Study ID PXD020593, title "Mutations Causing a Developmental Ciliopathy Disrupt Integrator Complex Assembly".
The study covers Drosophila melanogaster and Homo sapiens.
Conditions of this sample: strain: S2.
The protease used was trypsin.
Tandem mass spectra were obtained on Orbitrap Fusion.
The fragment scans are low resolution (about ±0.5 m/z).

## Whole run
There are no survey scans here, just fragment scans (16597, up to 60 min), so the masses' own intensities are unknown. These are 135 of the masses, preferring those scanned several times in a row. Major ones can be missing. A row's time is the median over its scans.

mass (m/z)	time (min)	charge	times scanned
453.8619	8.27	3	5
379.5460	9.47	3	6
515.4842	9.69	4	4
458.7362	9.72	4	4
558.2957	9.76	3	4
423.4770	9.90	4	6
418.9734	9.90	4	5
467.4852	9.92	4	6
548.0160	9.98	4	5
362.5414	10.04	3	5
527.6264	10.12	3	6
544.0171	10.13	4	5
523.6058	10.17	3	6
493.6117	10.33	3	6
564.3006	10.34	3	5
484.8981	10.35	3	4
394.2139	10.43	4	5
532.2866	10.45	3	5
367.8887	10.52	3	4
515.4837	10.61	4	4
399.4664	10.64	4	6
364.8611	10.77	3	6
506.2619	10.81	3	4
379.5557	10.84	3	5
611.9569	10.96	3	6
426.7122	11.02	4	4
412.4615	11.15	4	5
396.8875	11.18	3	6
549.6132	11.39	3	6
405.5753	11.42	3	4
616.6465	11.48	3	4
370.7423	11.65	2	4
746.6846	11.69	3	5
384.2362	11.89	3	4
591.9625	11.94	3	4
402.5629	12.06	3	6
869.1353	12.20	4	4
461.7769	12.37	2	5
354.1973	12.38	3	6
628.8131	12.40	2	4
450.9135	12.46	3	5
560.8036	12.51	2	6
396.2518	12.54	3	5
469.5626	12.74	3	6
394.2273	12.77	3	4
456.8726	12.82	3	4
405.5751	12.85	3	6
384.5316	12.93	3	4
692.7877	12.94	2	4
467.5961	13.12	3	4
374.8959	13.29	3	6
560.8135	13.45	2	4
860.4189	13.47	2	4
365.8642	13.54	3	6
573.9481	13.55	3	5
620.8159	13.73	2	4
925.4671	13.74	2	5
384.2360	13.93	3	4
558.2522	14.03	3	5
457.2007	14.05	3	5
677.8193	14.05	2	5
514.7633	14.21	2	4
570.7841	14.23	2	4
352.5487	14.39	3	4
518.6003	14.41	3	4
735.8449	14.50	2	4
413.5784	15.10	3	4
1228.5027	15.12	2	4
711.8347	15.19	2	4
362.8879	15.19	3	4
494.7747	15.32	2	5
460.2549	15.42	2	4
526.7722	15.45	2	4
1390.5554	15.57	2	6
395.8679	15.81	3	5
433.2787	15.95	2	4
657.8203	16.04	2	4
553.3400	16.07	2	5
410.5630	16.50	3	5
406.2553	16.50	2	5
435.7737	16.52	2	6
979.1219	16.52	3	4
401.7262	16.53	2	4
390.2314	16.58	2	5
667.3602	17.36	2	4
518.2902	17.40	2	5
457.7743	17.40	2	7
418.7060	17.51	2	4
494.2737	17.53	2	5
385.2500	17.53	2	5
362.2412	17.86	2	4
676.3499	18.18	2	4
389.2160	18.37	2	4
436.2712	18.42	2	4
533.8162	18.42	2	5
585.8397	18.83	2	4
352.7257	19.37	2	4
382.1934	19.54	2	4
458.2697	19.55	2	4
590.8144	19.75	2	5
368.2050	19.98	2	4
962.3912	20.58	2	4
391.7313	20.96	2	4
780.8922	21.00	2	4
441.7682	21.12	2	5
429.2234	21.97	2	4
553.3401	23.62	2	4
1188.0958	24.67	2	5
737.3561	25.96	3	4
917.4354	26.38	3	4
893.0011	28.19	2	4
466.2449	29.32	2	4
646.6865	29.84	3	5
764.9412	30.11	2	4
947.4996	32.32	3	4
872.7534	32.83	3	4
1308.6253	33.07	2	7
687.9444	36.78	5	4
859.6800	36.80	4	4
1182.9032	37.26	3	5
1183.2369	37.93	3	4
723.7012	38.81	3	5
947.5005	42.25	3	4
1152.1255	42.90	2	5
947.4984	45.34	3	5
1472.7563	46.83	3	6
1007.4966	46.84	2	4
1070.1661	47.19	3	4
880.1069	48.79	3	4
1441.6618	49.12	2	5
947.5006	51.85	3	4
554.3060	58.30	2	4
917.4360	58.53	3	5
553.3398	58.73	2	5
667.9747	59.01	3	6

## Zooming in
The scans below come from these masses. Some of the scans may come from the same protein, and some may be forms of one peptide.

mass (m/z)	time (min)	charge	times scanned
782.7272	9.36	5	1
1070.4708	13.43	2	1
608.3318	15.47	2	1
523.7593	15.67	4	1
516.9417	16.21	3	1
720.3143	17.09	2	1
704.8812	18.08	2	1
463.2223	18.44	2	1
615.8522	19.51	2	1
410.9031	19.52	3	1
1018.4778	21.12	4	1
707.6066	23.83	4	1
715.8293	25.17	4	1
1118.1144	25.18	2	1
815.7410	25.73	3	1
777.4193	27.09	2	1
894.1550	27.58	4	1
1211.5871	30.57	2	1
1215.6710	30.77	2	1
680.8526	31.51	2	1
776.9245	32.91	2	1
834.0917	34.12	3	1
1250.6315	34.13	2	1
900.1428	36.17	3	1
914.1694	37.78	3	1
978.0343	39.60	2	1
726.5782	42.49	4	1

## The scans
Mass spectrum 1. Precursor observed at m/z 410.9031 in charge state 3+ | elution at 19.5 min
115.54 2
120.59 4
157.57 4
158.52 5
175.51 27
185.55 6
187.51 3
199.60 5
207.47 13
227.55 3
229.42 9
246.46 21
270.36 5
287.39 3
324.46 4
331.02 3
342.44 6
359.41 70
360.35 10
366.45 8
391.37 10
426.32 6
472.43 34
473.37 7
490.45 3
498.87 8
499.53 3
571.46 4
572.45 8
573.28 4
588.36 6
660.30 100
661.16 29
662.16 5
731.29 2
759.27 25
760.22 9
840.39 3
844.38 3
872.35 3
Best match: SFRPGDVILAR
Confidence in the match: very strong
Protein: Csl4 (Csl4, Q9VKJ4)
Identified fragments:
mz,ion
175.51,y1
246.46,y2
359.41,y3
472.43,y4
571.46,y5
498.87,y9 2+
572.45,y10 2+
391.37,b3
660.30,b6
331.02,b6 2+
759.27,b7
342.44,y3-NH3
360.35,y3 M+1
473.37,y4 M+1
661.16,b6 M+1
760.22,b7 M+1

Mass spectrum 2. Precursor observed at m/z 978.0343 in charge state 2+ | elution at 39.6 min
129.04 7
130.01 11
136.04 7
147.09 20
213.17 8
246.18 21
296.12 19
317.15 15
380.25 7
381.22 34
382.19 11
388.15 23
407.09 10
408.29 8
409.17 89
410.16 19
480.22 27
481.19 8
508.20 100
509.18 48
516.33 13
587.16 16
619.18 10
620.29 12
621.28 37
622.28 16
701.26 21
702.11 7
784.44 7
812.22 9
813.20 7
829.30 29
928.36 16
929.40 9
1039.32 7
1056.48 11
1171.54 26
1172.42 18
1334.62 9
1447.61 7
Best match: [-17.0265]-QLALVLYDQVQNAQAAVK
Confidence in the match: very strong
Protein: Protein split ends (spen, Q8SX83)
Identified fragments:
mz,ion
147.09,y1
246.18,y2
317.15,y3
388.15,y4
516.33,y5
587.16,y6
701.26,y7
829.30,y8
928.36,y9
1056.48,y10
1171.54,y11
1334.62,y12
1447.61,y13
296.12,b3
409.17,b4
508.20,b5
621.28,b6
784.44,b7
129.04,y1-H2O
130.01,y1-NH3
1039.32,y10-NH3
381.22,a4
480.22,a5
136.04,Imm-Y
410.16,b4 M+1
622.28,b6 M+1
702.11,y7 M+1
929.40,y9 M+1
1172.42,y11 M+1

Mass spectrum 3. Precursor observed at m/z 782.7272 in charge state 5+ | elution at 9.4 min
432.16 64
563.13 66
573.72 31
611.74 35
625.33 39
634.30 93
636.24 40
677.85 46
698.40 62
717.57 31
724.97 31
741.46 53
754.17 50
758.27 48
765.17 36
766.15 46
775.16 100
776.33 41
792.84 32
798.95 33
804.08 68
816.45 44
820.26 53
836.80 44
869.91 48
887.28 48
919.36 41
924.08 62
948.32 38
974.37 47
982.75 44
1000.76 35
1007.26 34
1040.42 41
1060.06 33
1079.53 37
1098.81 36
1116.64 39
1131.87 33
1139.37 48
Best match: SPSSYSSSHSSSSSSHSSSHSHASSPVQSSGNC[+57.0215]AMAEGR
Confidence in the match: strong
Protein: Protein split ends (spen, Q8SX83)
Identified fragments:
mz,ion
432.16,y4
563.13,y5
634.30,y6
1139.37,y11
1007.26,b10

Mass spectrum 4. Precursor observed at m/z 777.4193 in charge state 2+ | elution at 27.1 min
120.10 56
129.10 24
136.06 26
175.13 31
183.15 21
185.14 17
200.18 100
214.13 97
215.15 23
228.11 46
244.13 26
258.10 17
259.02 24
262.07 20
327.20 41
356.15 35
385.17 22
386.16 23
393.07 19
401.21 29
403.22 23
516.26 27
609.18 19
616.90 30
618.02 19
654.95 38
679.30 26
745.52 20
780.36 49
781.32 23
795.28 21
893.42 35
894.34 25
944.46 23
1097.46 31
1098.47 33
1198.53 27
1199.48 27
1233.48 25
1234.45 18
Best match: NLQTGFITYLQQK
Confidence in the match: very strong
Protein: Protein split ends (spen, Q8SX83)
Identified fragments:
mz,ion
403.22,y3
516.26,y4
679.30,y5
780.36,y6
893.42,y7
1097.46,y9
1198.53,y10
228.11,b2
356.15,b3
129.10,y1-H2O
258.10,y2-NH3
385.17,y3-H2O
386.16,y3-NH3
654.95,y11-H2O 2+
200.18,a2
120.10,Imm-F
136.06,Imm-Y
781.32,y6 M+1
894.34,y7 M+1

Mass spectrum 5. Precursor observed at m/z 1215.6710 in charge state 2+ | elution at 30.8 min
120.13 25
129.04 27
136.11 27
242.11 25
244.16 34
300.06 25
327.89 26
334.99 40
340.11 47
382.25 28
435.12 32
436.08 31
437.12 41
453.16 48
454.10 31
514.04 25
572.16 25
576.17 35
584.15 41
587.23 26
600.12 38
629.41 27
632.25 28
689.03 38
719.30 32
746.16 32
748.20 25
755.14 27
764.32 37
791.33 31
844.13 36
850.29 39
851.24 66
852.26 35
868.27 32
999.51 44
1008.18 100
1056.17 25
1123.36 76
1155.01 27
Best match: QLSSPGANLPLQTPLNVIQNTPK
Confidence in the match: strong
Protein: Protein split ends (spen, Q8SX83)
Identified fragments:
mz,ion
244.16,y2
587.23,y5
1123.36,y10
1008.18,y19 2+
242.11,b2
755.14,b8
868.27,b9
129.04,y1-H2O
850.29,b9-H2O
851.24,b9-NH3
852.26,b9-NH3 M+1

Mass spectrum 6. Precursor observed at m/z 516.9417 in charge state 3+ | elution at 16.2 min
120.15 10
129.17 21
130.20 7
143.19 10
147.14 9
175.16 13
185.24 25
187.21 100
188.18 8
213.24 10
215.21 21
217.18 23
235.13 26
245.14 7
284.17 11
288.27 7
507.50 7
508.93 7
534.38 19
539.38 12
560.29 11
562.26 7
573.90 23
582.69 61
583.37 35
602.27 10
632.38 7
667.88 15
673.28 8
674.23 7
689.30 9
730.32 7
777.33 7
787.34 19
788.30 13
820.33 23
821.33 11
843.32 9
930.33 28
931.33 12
Best match: TIAVPHSLQSPQDR
Confidence in the match: very strong
Protein: Protein split ends (spen, Q8SX83)
Identified fragments:
mz,ion
175.16,y1
602.27,y5
730.32,y6
843.32,y7
930.33,y8
534.38,y9 2+
582.69,y10 2+
632.38,y11 2+
667.88,y12 2+
215.21,b2
573.90,y10-H2O 2+
508.93,b10-H2O 2+
187.21,a2
931.33,y8 M+1

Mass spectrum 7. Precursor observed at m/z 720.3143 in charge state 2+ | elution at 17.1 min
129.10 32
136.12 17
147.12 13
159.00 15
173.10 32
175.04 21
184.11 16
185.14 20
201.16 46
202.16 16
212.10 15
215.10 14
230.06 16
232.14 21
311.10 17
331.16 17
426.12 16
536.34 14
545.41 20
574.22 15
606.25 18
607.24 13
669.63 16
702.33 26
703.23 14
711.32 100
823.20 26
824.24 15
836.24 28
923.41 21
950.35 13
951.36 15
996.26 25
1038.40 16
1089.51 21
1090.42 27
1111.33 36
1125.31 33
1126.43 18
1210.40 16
Best match: QTVDC[+57.0215]DFNEVGR
Confidence in the match: very strong
Protein: Protein split ends (spen, Q8SX83)
Identified fragments:
mz,ion
175.04,y1
232.14,y2
331.16,y3
574.22,y5
836.24,y7
996.26,y8
1111.33,y9
1210.40,y10
230.06,b2
215.10,y2-NH3
212.10,b2-H2O
311.10,b3-H2O
426.12,b4-H2O
711.32,precursor-H2O 2+

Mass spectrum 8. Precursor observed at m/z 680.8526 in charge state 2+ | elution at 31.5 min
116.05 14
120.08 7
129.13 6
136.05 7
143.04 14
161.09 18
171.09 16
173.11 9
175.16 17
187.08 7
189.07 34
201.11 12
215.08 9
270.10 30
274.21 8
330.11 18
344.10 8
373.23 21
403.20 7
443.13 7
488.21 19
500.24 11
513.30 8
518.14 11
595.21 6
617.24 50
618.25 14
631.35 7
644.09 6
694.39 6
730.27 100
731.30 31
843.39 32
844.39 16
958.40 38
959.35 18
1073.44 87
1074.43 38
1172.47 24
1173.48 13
Best match: STVDDIIEDVVR
Confidence in the match: very strong
Protein: Protein split ends (spen, Q8SX83)
Identified fragments:
mz,ion
175.16,y1
274.21,y2
373.23,y3
488.21,y4
617.24,y5
730.27,y6
843.39,y7
958.40,y8
1073.44,y9
1172.47,y10
189.07,b2
403.20,b4
518.14,b5
631.35,b6
171.09,b2-H2O
270.10,b3-H2O
500.24,b5-H2O
161.09,a2
618.25,y5 M+1
731.30,y6 M+1
844.39,y7 M+1
959.35,y8 M+1
1074.43,y9 M+1
1173.48,y10 M+1

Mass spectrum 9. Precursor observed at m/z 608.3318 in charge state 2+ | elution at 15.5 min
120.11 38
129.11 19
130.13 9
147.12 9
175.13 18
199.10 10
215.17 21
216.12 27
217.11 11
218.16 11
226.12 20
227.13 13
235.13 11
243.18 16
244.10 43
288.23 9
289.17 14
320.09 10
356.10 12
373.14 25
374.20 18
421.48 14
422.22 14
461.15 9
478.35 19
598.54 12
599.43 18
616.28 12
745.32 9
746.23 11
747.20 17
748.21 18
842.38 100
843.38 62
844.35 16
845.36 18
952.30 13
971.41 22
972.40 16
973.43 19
Best match: LEQTQLEGVAK
Confidence in the match: very strong
Protein: Protein split ends (spen, Q8SX83)
Identified fragments:
mz,ion
147.12,y1
616.28,y6
845.36,y8
973.43,y9
243.18,b2
842.38,b7
129.11,y1-H2O
356.10,y4-H2O
215.17,a2
599.43,precursor-H2O 2+
843.38,b7 M+1

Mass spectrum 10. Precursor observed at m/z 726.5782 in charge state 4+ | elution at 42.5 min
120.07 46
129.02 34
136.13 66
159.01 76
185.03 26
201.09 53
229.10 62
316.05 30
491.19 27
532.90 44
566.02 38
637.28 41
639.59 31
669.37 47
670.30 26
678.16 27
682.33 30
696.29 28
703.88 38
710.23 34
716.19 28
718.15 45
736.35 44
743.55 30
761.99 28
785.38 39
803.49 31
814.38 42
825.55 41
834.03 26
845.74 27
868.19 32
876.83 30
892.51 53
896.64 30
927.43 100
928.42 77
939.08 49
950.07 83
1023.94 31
Best match: no confident match

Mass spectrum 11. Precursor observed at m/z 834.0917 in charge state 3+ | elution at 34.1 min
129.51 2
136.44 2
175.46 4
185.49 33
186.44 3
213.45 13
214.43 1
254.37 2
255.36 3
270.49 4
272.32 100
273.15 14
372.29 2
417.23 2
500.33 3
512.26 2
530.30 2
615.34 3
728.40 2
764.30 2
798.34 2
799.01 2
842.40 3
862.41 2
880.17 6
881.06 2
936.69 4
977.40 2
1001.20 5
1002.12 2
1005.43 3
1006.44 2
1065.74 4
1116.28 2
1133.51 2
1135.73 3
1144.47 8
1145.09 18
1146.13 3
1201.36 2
Best match: VLGTEELYAYLDKYNIDLDPR
Confidence in the match: very strong
Protein: Casein kinase II subunit alpha (CkIIalpha, P08181)
Identified fragments:
mz,ion
272.32,y2
615.34,y5
728.40,y6
842.40,y7
1005.43,y8
417.23,y10 3+
798.34,y13 2+
880.17,y14 2+
936.69,y15 2+
1065.74,y17 2+
1116.28,y18 2+
1144.47,y19 2+
1201.36,y20 2+
213.45,b2
1135.73,y19-H2O 2+
185.49,a2
1006.44,y8 M+1

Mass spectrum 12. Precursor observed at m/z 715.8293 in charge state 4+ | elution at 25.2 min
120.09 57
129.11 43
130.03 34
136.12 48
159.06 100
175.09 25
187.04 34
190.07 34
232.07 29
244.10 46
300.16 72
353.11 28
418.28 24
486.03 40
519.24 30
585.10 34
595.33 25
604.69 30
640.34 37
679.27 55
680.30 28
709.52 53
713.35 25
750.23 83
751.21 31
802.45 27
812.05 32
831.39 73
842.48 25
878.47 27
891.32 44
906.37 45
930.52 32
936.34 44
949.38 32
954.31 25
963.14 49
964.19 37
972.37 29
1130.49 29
Best match: no confident match

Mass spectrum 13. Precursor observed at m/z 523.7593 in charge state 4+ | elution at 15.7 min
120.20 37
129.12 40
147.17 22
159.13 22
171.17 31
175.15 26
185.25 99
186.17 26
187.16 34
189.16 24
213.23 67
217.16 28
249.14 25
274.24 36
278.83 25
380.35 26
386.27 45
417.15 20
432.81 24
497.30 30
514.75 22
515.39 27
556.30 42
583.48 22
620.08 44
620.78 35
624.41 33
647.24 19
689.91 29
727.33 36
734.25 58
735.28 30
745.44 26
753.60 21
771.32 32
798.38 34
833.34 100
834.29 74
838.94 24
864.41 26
Best match: TDQAAVQMHFVHGNPNVAR
Confidence in the match: very strong
Protein: Protein split ends (spen, Q8SX83)
Identified fragments:
mz,ion
175.15,y1
556.30,y5
278.83,y5 2+
727.33,y7
864.41,y8
432.81,y8 2+
624.41,y11 2+
689.91,y12 2+
838.94,y15 2+
217.16,b2
189.16,a2
583.48,y16 3+ or b16 3+
120.20,Imm-F

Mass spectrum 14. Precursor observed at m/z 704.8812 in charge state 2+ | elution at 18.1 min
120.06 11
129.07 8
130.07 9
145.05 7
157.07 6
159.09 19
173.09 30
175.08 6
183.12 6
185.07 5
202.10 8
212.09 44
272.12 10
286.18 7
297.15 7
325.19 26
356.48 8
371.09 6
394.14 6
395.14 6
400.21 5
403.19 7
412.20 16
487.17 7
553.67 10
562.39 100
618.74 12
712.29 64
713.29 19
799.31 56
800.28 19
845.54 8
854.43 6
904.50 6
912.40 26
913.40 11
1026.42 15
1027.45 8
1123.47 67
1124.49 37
Best match: TAIPNISPQSQPR
Confidence in the match: very strong
Protein: Protein split ends (spen, Q8SX83)
Identified fragments:
mz,ion
175.08,y1
272.12,y2
487.17,y4
712.29,y6
356.48,y6 2+
799.31,y7
912.40,y8
1026.42,y9
1123.47,y10
562.39,y10 2+
618.74,y11 2+
173.09,b2
286.18,b3
157.07,y1-H2O
904.50,b9-H2O
145.05,a2
713.29,y6 M+1
800.28,y7 M+1
913.40,y8 M+1
1027.45,y9 M+1
1124.49,y10 M+1

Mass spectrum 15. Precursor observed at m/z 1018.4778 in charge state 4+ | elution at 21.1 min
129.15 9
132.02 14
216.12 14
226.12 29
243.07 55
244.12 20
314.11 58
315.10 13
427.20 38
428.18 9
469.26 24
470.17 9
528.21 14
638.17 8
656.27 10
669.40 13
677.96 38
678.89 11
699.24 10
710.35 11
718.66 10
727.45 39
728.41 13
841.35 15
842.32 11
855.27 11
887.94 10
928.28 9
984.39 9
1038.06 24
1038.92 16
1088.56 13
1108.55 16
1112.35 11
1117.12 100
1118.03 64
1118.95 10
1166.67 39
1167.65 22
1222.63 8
Best match: NQALTQAQEQNQVASQVGTGQDIYEFHEDGGEEPKPK
Confidence in the match: very strong
Protein: Protein split ends (spen, Q8SX83)
Identified fragments:
mz,ion
244.12,y2
469.26,y4
727.45,y6
841.35,y8
1222.63,y11
887.94,y15 2+
1038.06,y18 2+
1088.56,y19 2+
1117.12,y20 2+
1166.67,y21 2+
243.07,b2
314.11,b3
427.20,b4
528.21,b5
656.27,b6
855.27,b8
984.39,b9
1112.35,b10
677.96,b12 2+
129.15,y1-H2O
226.12,y2-H2O or b2-NH3
710.35,b7-NH3 or y6-NH3
428.18,b4 M+1
470.17,y4 M+1
728.41,y6 M+1

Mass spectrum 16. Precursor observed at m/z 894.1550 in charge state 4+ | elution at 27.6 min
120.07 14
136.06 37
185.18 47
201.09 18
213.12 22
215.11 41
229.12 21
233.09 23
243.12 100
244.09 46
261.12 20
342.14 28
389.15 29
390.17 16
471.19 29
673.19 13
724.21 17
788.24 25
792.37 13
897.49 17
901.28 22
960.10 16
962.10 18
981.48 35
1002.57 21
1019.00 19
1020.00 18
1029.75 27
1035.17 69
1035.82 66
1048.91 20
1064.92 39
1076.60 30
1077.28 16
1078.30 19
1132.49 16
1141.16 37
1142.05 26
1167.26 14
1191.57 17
Best match: IEVEPYQGYDVEDNEFRPYEAELDEYHPK
Confidence in the match: strong
Protein: Protein split ends (spen, Q8SX83)
Identified fragments:
mz,ion
244.09,y2
673.19,y5
788.24,y6
901.28,y7
897.49,y14 2+
962.10,y15 2+
1019.00,y16 2+
1076.60,y17 2+
1141.16,y18 2+
1035.17,y25 3+
1078.30,y26 3+
243.12,b2
342.14,b3
471.19,b4
215.11,a2
120.07,Imm-F
136.06,Imm-Y

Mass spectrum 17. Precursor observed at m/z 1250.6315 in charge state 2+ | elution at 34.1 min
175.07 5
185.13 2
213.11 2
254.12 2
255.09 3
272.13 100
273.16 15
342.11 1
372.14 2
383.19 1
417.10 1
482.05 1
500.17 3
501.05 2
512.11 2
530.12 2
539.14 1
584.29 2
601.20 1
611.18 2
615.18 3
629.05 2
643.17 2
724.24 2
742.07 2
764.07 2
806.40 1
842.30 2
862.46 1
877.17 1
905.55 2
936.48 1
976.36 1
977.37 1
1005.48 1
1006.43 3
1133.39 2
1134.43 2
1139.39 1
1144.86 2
Same neutral mass as scan 11, at another charge and at about the same time. The peaks in common include that scan's b2, y2, y5, y7 and y19 2+.
Best match: VLGTEELYAYLDKYNIDLDPR
Confidence in the match: very strong
Protein: Casein kinase II subunit alpha (CkIIalpha, P08181)
Identified fragments:
mz,ion
175.07,y1
272.13,y2
615.18,y5
842.30,y7
1144.86,y19 2+
213.11,b2
255.09,y2-NH3
611.18,b6-H2O
724.24,b7-H2O

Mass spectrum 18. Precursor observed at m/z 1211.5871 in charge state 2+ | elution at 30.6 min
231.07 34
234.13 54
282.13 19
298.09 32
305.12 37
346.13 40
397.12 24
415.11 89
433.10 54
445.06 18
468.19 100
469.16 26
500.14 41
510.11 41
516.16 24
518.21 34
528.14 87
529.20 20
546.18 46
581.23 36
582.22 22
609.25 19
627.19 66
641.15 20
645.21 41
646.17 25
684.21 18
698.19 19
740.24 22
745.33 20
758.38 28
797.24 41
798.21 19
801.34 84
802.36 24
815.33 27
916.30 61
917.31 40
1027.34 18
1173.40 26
Best match: TEDSIVLGIGTYEQN[+0.9840]GYIYASK
Confidence in the match: strong
Protein: Csl4 (Csl4, Q9VKJ4)
Identified fragments:
mz,ion
234.13,y2
305.12,y3
468.19,y4
581.23,y5
801.34,y7
916.30,y8
1173.40,y10
231.07,b2
346.13,b3
433.10,b4
546.18,b5
645.21,b6
758.38,b7
815.33,b8
1027.34,y9-NH3
415.11,b4-H2O
528.14,b5-H2O
627.19,b6-H2O
740.24,b7-H2O
518.21,a5
469.16,y4 M+1
529.20,b5-H2O M+1
802.36,y7 M+1
917.31,y8 M+1

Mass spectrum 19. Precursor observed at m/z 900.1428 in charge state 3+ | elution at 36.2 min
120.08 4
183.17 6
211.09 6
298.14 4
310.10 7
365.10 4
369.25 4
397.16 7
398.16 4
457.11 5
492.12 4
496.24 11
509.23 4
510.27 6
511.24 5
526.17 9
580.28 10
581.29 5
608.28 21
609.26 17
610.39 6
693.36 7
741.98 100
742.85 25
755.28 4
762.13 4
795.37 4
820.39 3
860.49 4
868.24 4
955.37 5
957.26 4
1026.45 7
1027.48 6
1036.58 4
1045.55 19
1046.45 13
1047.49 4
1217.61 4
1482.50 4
Best match: VSPLVLPPGISGVPPFDASLNDSTYR
Confidence in the match: strong
Protein: a variant or close relative of Protein split ends (spen, Q8SX83)
Identified fragments:
mz,ion
526.17,y4
755.28,y6
868.24,y7
955.37,y8
1026.45,y9
693.36,y12 2+
1482.50,y13
741.98,y13 2+
1045.55,y20 2+
397.16,b4
496.24,b5
860.49,b9
509.23,y4-NH3
1036.58,y20-H2O 2+
120.08,Imm-F
1027.48,y9 M+1

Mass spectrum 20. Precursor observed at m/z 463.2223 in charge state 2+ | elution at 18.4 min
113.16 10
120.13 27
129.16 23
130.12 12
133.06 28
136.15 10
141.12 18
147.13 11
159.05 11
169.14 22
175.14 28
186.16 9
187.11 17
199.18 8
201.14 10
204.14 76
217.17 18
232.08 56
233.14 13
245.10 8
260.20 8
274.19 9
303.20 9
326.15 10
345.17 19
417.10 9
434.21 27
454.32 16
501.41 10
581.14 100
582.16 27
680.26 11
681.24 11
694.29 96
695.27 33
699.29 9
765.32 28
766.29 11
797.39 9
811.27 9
Best match: C[+57.0215]AIFC[+57.0215]VR
Confidence in the match: very strong
Protein: Csl4 (Csl4, Q9VKJ4)
Identified fragments:
mz,ion
175.14,y1
274.19,y2
434.21,y3
581.14,y4
694.29,y5
765.32,y6
232.08,b2
345.17,b3
133.06,a1
204.14,a2
454.32,precursor-H2O 2+
120.13,Imm-F
582.16,y4 M+1
695.27,y5 M+1
766.29,y6 M+1

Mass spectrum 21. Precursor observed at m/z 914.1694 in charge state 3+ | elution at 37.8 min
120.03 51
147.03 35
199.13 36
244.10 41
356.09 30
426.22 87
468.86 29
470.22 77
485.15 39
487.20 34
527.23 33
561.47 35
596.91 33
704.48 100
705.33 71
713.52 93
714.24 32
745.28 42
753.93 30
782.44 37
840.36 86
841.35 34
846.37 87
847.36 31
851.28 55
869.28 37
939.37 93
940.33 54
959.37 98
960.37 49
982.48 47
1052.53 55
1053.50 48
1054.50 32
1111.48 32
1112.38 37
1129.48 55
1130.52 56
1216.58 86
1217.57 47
Best match: TPTPTTGLAVISANTVGSLLTEENLIK
Confidence in the match: strong
Protein: Protein split ends (spen, Q8SX83)
Identified fragments:
mz,ion
147.03,y1
487.20,y4
244.10,y4 2+
745.28,y6
846.37,y7
959.37,y8
1216.58,y11
840.36,b9
939.37,b10
1052.53,b11
713.52,b15 2+
356.09,y3-NH3
596.91,b13-H2O 2+
704.48,b15-H2O 2+
753.93,b16-H2O 2+
782.44,b17-H2O 2+
199.13,b2 or b4 2+
841.35,b9 M+1
847.36,y7 M+1
940.33,b10 M+1
960.37,y8 M+1
1217.57,y11 M+1

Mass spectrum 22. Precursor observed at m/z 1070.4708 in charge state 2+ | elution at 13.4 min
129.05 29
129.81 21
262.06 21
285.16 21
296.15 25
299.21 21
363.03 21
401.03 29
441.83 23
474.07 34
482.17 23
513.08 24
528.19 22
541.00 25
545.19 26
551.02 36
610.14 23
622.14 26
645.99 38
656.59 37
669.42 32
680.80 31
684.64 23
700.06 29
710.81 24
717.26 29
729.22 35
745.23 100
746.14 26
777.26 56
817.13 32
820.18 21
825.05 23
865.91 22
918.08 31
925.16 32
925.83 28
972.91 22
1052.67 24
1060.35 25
Best match: NM[+15.9949]TEATVPNSPTTNDTSSEK
Confidence in the match: weak
Protein: Protein split ends (spen, Q8SX83), if the peptide is right
Identified fragments:
mz,ion
551.02,y5
825.05,y16 2+
262.06,b2
129.05,y1-H2O
474.07,b4-H2O
545.19,b5-H2O
745.23,b7-H2O
363.03,b3 or y3
746.14,b7-H2O M+1

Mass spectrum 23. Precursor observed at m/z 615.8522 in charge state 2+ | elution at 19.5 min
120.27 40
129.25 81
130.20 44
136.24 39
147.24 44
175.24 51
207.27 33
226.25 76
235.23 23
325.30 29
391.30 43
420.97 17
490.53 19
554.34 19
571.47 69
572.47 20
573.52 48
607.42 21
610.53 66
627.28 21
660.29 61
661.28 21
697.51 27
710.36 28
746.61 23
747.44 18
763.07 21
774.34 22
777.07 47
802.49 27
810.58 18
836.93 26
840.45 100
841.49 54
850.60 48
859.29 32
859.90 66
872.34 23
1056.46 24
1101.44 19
Same neutral mass as scan 1, at another charge and at about the same time. Recurring here: that scan's b3, b6, y1 and y5.
Best match: SFRPGDVILAR
Confidence in the match: very strong
Protein: Csl4 (Csl4, Q9VKJ4)
Identified fragments:
mz,ion
175.24,y1
571.47,y5
840.45,y8
420.97,y8 2+
235.23,b2
391.30,b3
660.29,b6
872.34,b8
1056.46,b10
554.34,y5-NH3
207.27,a2
120.27,Imm-F
572.47,y5 M+1
661.28,b6 M+1
841.49,y8 M+1

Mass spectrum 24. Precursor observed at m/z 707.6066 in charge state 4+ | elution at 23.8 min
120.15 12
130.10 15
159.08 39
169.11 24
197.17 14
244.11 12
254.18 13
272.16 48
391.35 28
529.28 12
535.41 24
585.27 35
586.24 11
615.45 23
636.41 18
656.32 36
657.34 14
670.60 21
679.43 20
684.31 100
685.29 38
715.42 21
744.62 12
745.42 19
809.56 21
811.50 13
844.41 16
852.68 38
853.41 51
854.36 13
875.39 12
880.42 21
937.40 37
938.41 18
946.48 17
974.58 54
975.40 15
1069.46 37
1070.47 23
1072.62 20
Best match: TRVPMVPVGWSEMQC[+57.0215]PQTTIKEPR
Confidence in the match: very strong
Protein: Csl4 (Csl4, Q9VKJ4)
Identified fragments:
mz,ion
272.16,y2
529.28,y4
844.41,y7
1069.46,y9
535.41,y9 2+
615.45,y10 2+
679.43,y11 2+
744.62,y12 2+
809.56,y13 2+
853.41,y14 2+
974.58,y16 2+
1072.62,y18 2+
715.42,y18 3+
585.27,b5
684.31,b6
391.35,b7 2+
880.42,b8
937.40,b9
670.60,b12 2+
254.18,y2-H2O
656.32,a6
159.08,Imm-W
586.24,b5 M+1
685.29,b6 M+1
938.41,b9 M+1
1070.47,y9 M+1

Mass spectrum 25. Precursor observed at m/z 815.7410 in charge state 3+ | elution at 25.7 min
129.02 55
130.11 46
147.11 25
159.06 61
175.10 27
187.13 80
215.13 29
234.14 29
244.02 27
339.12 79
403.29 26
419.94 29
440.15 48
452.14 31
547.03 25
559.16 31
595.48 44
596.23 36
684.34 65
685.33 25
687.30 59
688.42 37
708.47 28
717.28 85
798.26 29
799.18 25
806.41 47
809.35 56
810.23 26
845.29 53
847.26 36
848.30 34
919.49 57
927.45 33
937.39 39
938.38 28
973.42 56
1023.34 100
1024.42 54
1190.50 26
Compared with scan 24, this peptide measures about 382.20 Da lighter. Shared peaks include scan 24's b6 and b9. Moved by the same mass: that scan's y4 to 147.11 (y1 here), y9 to 687.30 (y6 here).
Best match: TRVPMVPVGWSEMQC[+57.0215]PQTTIK
Confidence in the match: strong
Protein: Csl4 (Csl4, Q9VKJ4)
Identified fragments:
mz,ion
147.11,y1
687.30,y6
847.26,y7
684.34,b6
937.39,b9
129.02,y1-H2O
339.12,b3-H2O
919.49,b16-H2O 2+ or b9-H2O
159.06,Imm-W
685.33,b6 M+1
938.38,b9 M+1

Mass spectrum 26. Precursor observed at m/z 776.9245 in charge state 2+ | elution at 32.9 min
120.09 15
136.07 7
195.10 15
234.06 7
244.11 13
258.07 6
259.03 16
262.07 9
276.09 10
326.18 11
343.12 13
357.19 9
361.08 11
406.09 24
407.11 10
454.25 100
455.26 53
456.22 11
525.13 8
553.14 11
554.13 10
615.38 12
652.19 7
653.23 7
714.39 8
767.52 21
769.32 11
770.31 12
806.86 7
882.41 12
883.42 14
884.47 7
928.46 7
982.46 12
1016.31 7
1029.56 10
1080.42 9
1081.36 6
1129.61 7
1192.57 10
Best match: C[+57.0215]TVYTTLVGLLNAK
Confidence in the match: strong
Protein: Nuclear cap-binding protein subunit 1 (Cbp80, Q7K4N3)
Identified fragments:
mz,ion
615.38,y6
714.39,y7
928.46,y9
1029.56,y10
1192.57,y11
262.07,b2
361.08,b3
244.11,b2-H2O
343.12,b3-H2O
234.06,a2
1080.42,a10
136.07,Imm-Y

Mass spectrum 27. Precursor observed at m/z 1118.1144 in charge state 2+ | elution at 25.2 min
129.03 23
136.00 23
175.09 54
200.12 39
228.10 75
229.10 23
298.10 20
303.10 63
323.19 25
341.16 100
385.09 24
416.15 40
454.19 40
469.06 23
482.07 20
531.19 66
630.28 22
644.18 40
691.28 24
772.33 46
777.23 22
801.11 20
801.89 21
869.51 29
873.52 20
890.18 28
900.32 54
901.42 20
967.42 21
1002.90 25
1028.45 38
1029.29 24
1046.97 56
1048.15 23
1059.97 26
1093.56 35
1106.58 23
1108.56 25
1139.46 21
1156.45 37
Best match: NLLLQQQQLQQQQLDIQR
Confidence in the match: very strong
Protein: Protein split ends (spen, Q8SX83)
Identified fragments:
mz,ion
175.09,y1
303.10,y2
416.15,y3
531.19,y4
644.18,y5
772.33,y6
900.32,y7
1028.45,y8
1156.45,y9
228.10,b2
341.16,b3
454.19,b4
1139.46,y9-NH3
323.19,b3-H2O
200.12,a2
901.42,y7 M+1
1029.29,y8 M+1

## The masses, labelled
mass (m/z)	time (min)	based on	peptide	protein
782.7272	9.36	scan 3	SPSSYSSSHSSSSSSHSSSHSHASSPVQSSGNC[+57.0215]AMAEGR	spen
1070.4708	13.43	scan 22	NM[+15.9949]TEATVPNSPTTNDTSSEK (uncertain)	spen, if the peptide is right
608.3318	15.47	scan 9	LEQTQLEGVAK	spen
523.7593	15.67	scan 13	TDQAAVQMHFVHGNPNVAR	spen
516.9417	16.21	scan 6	TIAVPHSLQSPQDR	spen
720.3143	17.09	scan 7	QTVDC[+57.0215]DFNEVGR	spen
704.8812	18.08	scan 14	TAIPNISPQSQPR	spen
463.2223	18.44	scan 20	C[+57.0215]AIFC[+57.0215]VR	Csl4
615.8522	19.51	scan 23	SFRPGDVILAR	Csl4
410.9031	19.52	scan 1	SFRPGDVILAR	Csl4
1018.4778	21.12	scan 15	NQALTQAQEQNQVASQVGTGQDIYEFHEDGGEEPKPK	spen
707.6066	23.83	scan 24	TRVPMVPVGWSEMQC[+57.0215]PQTTIKEPR	Csl4
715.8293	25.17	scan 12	unlabelled	-
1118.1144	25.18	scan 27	NLLLQQQQLQQQQLDIQR	spen
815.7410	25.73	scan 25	TRVPMVPVGWSEMQC[+57.0215]PQTTIK	Csl4
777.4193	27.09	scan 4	NLQTGFITYLQQK	spen
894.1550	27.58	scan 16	IEVEPYQGYDVEDNEFRPYEAELDEYHPK	spen
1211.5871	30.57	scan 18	TEDSIVLGIGTYEQN[+0.9840]GYIYASK	Csl4
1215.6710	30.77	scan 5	QLSSPGANLPLQTPLNVIQNTPK	spen
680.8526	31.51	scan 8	STVDDIIEDVVR	spen
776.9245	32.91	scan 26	C[+57.0215]TVYTTLVGLLNAK	Cbp80
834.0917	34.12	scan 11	VLGTEELYAYLDKYNIDLDPR	CkIIalpha
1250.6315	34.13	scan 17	VLGTEELYAYLDKYNIDLDPR	CkIIalpha
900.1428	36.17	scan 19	VSPLVLPPGISGVPPFDASLNDSTYR	a variant or close relative of spen
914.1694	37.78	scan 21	TPTPTTGLAVISANTVGSLLTEENLIK	spen
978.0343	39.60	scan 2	[-17.0265]-QLALVLYDQVQNAQAAVK	spen
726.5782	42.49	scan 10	unlabelled	-

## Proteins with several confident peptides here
- Scans 1, 18, 20, 23, 24 and 25: 5 peptides of Csl4 (Csl4, Q9VKJ4). These scans cover residues 20-41, 89-95, 125-135 and 166-189 of its 204 residues.
- Scans 2, 3, 4, 5, 6, 7, 8, 9, 13, 14, 15, 16, 19, 21 and 27: 15 peptides of Protein split ends (spen, Q8SX83) or of its close relatives. Scan 22 may belong here too.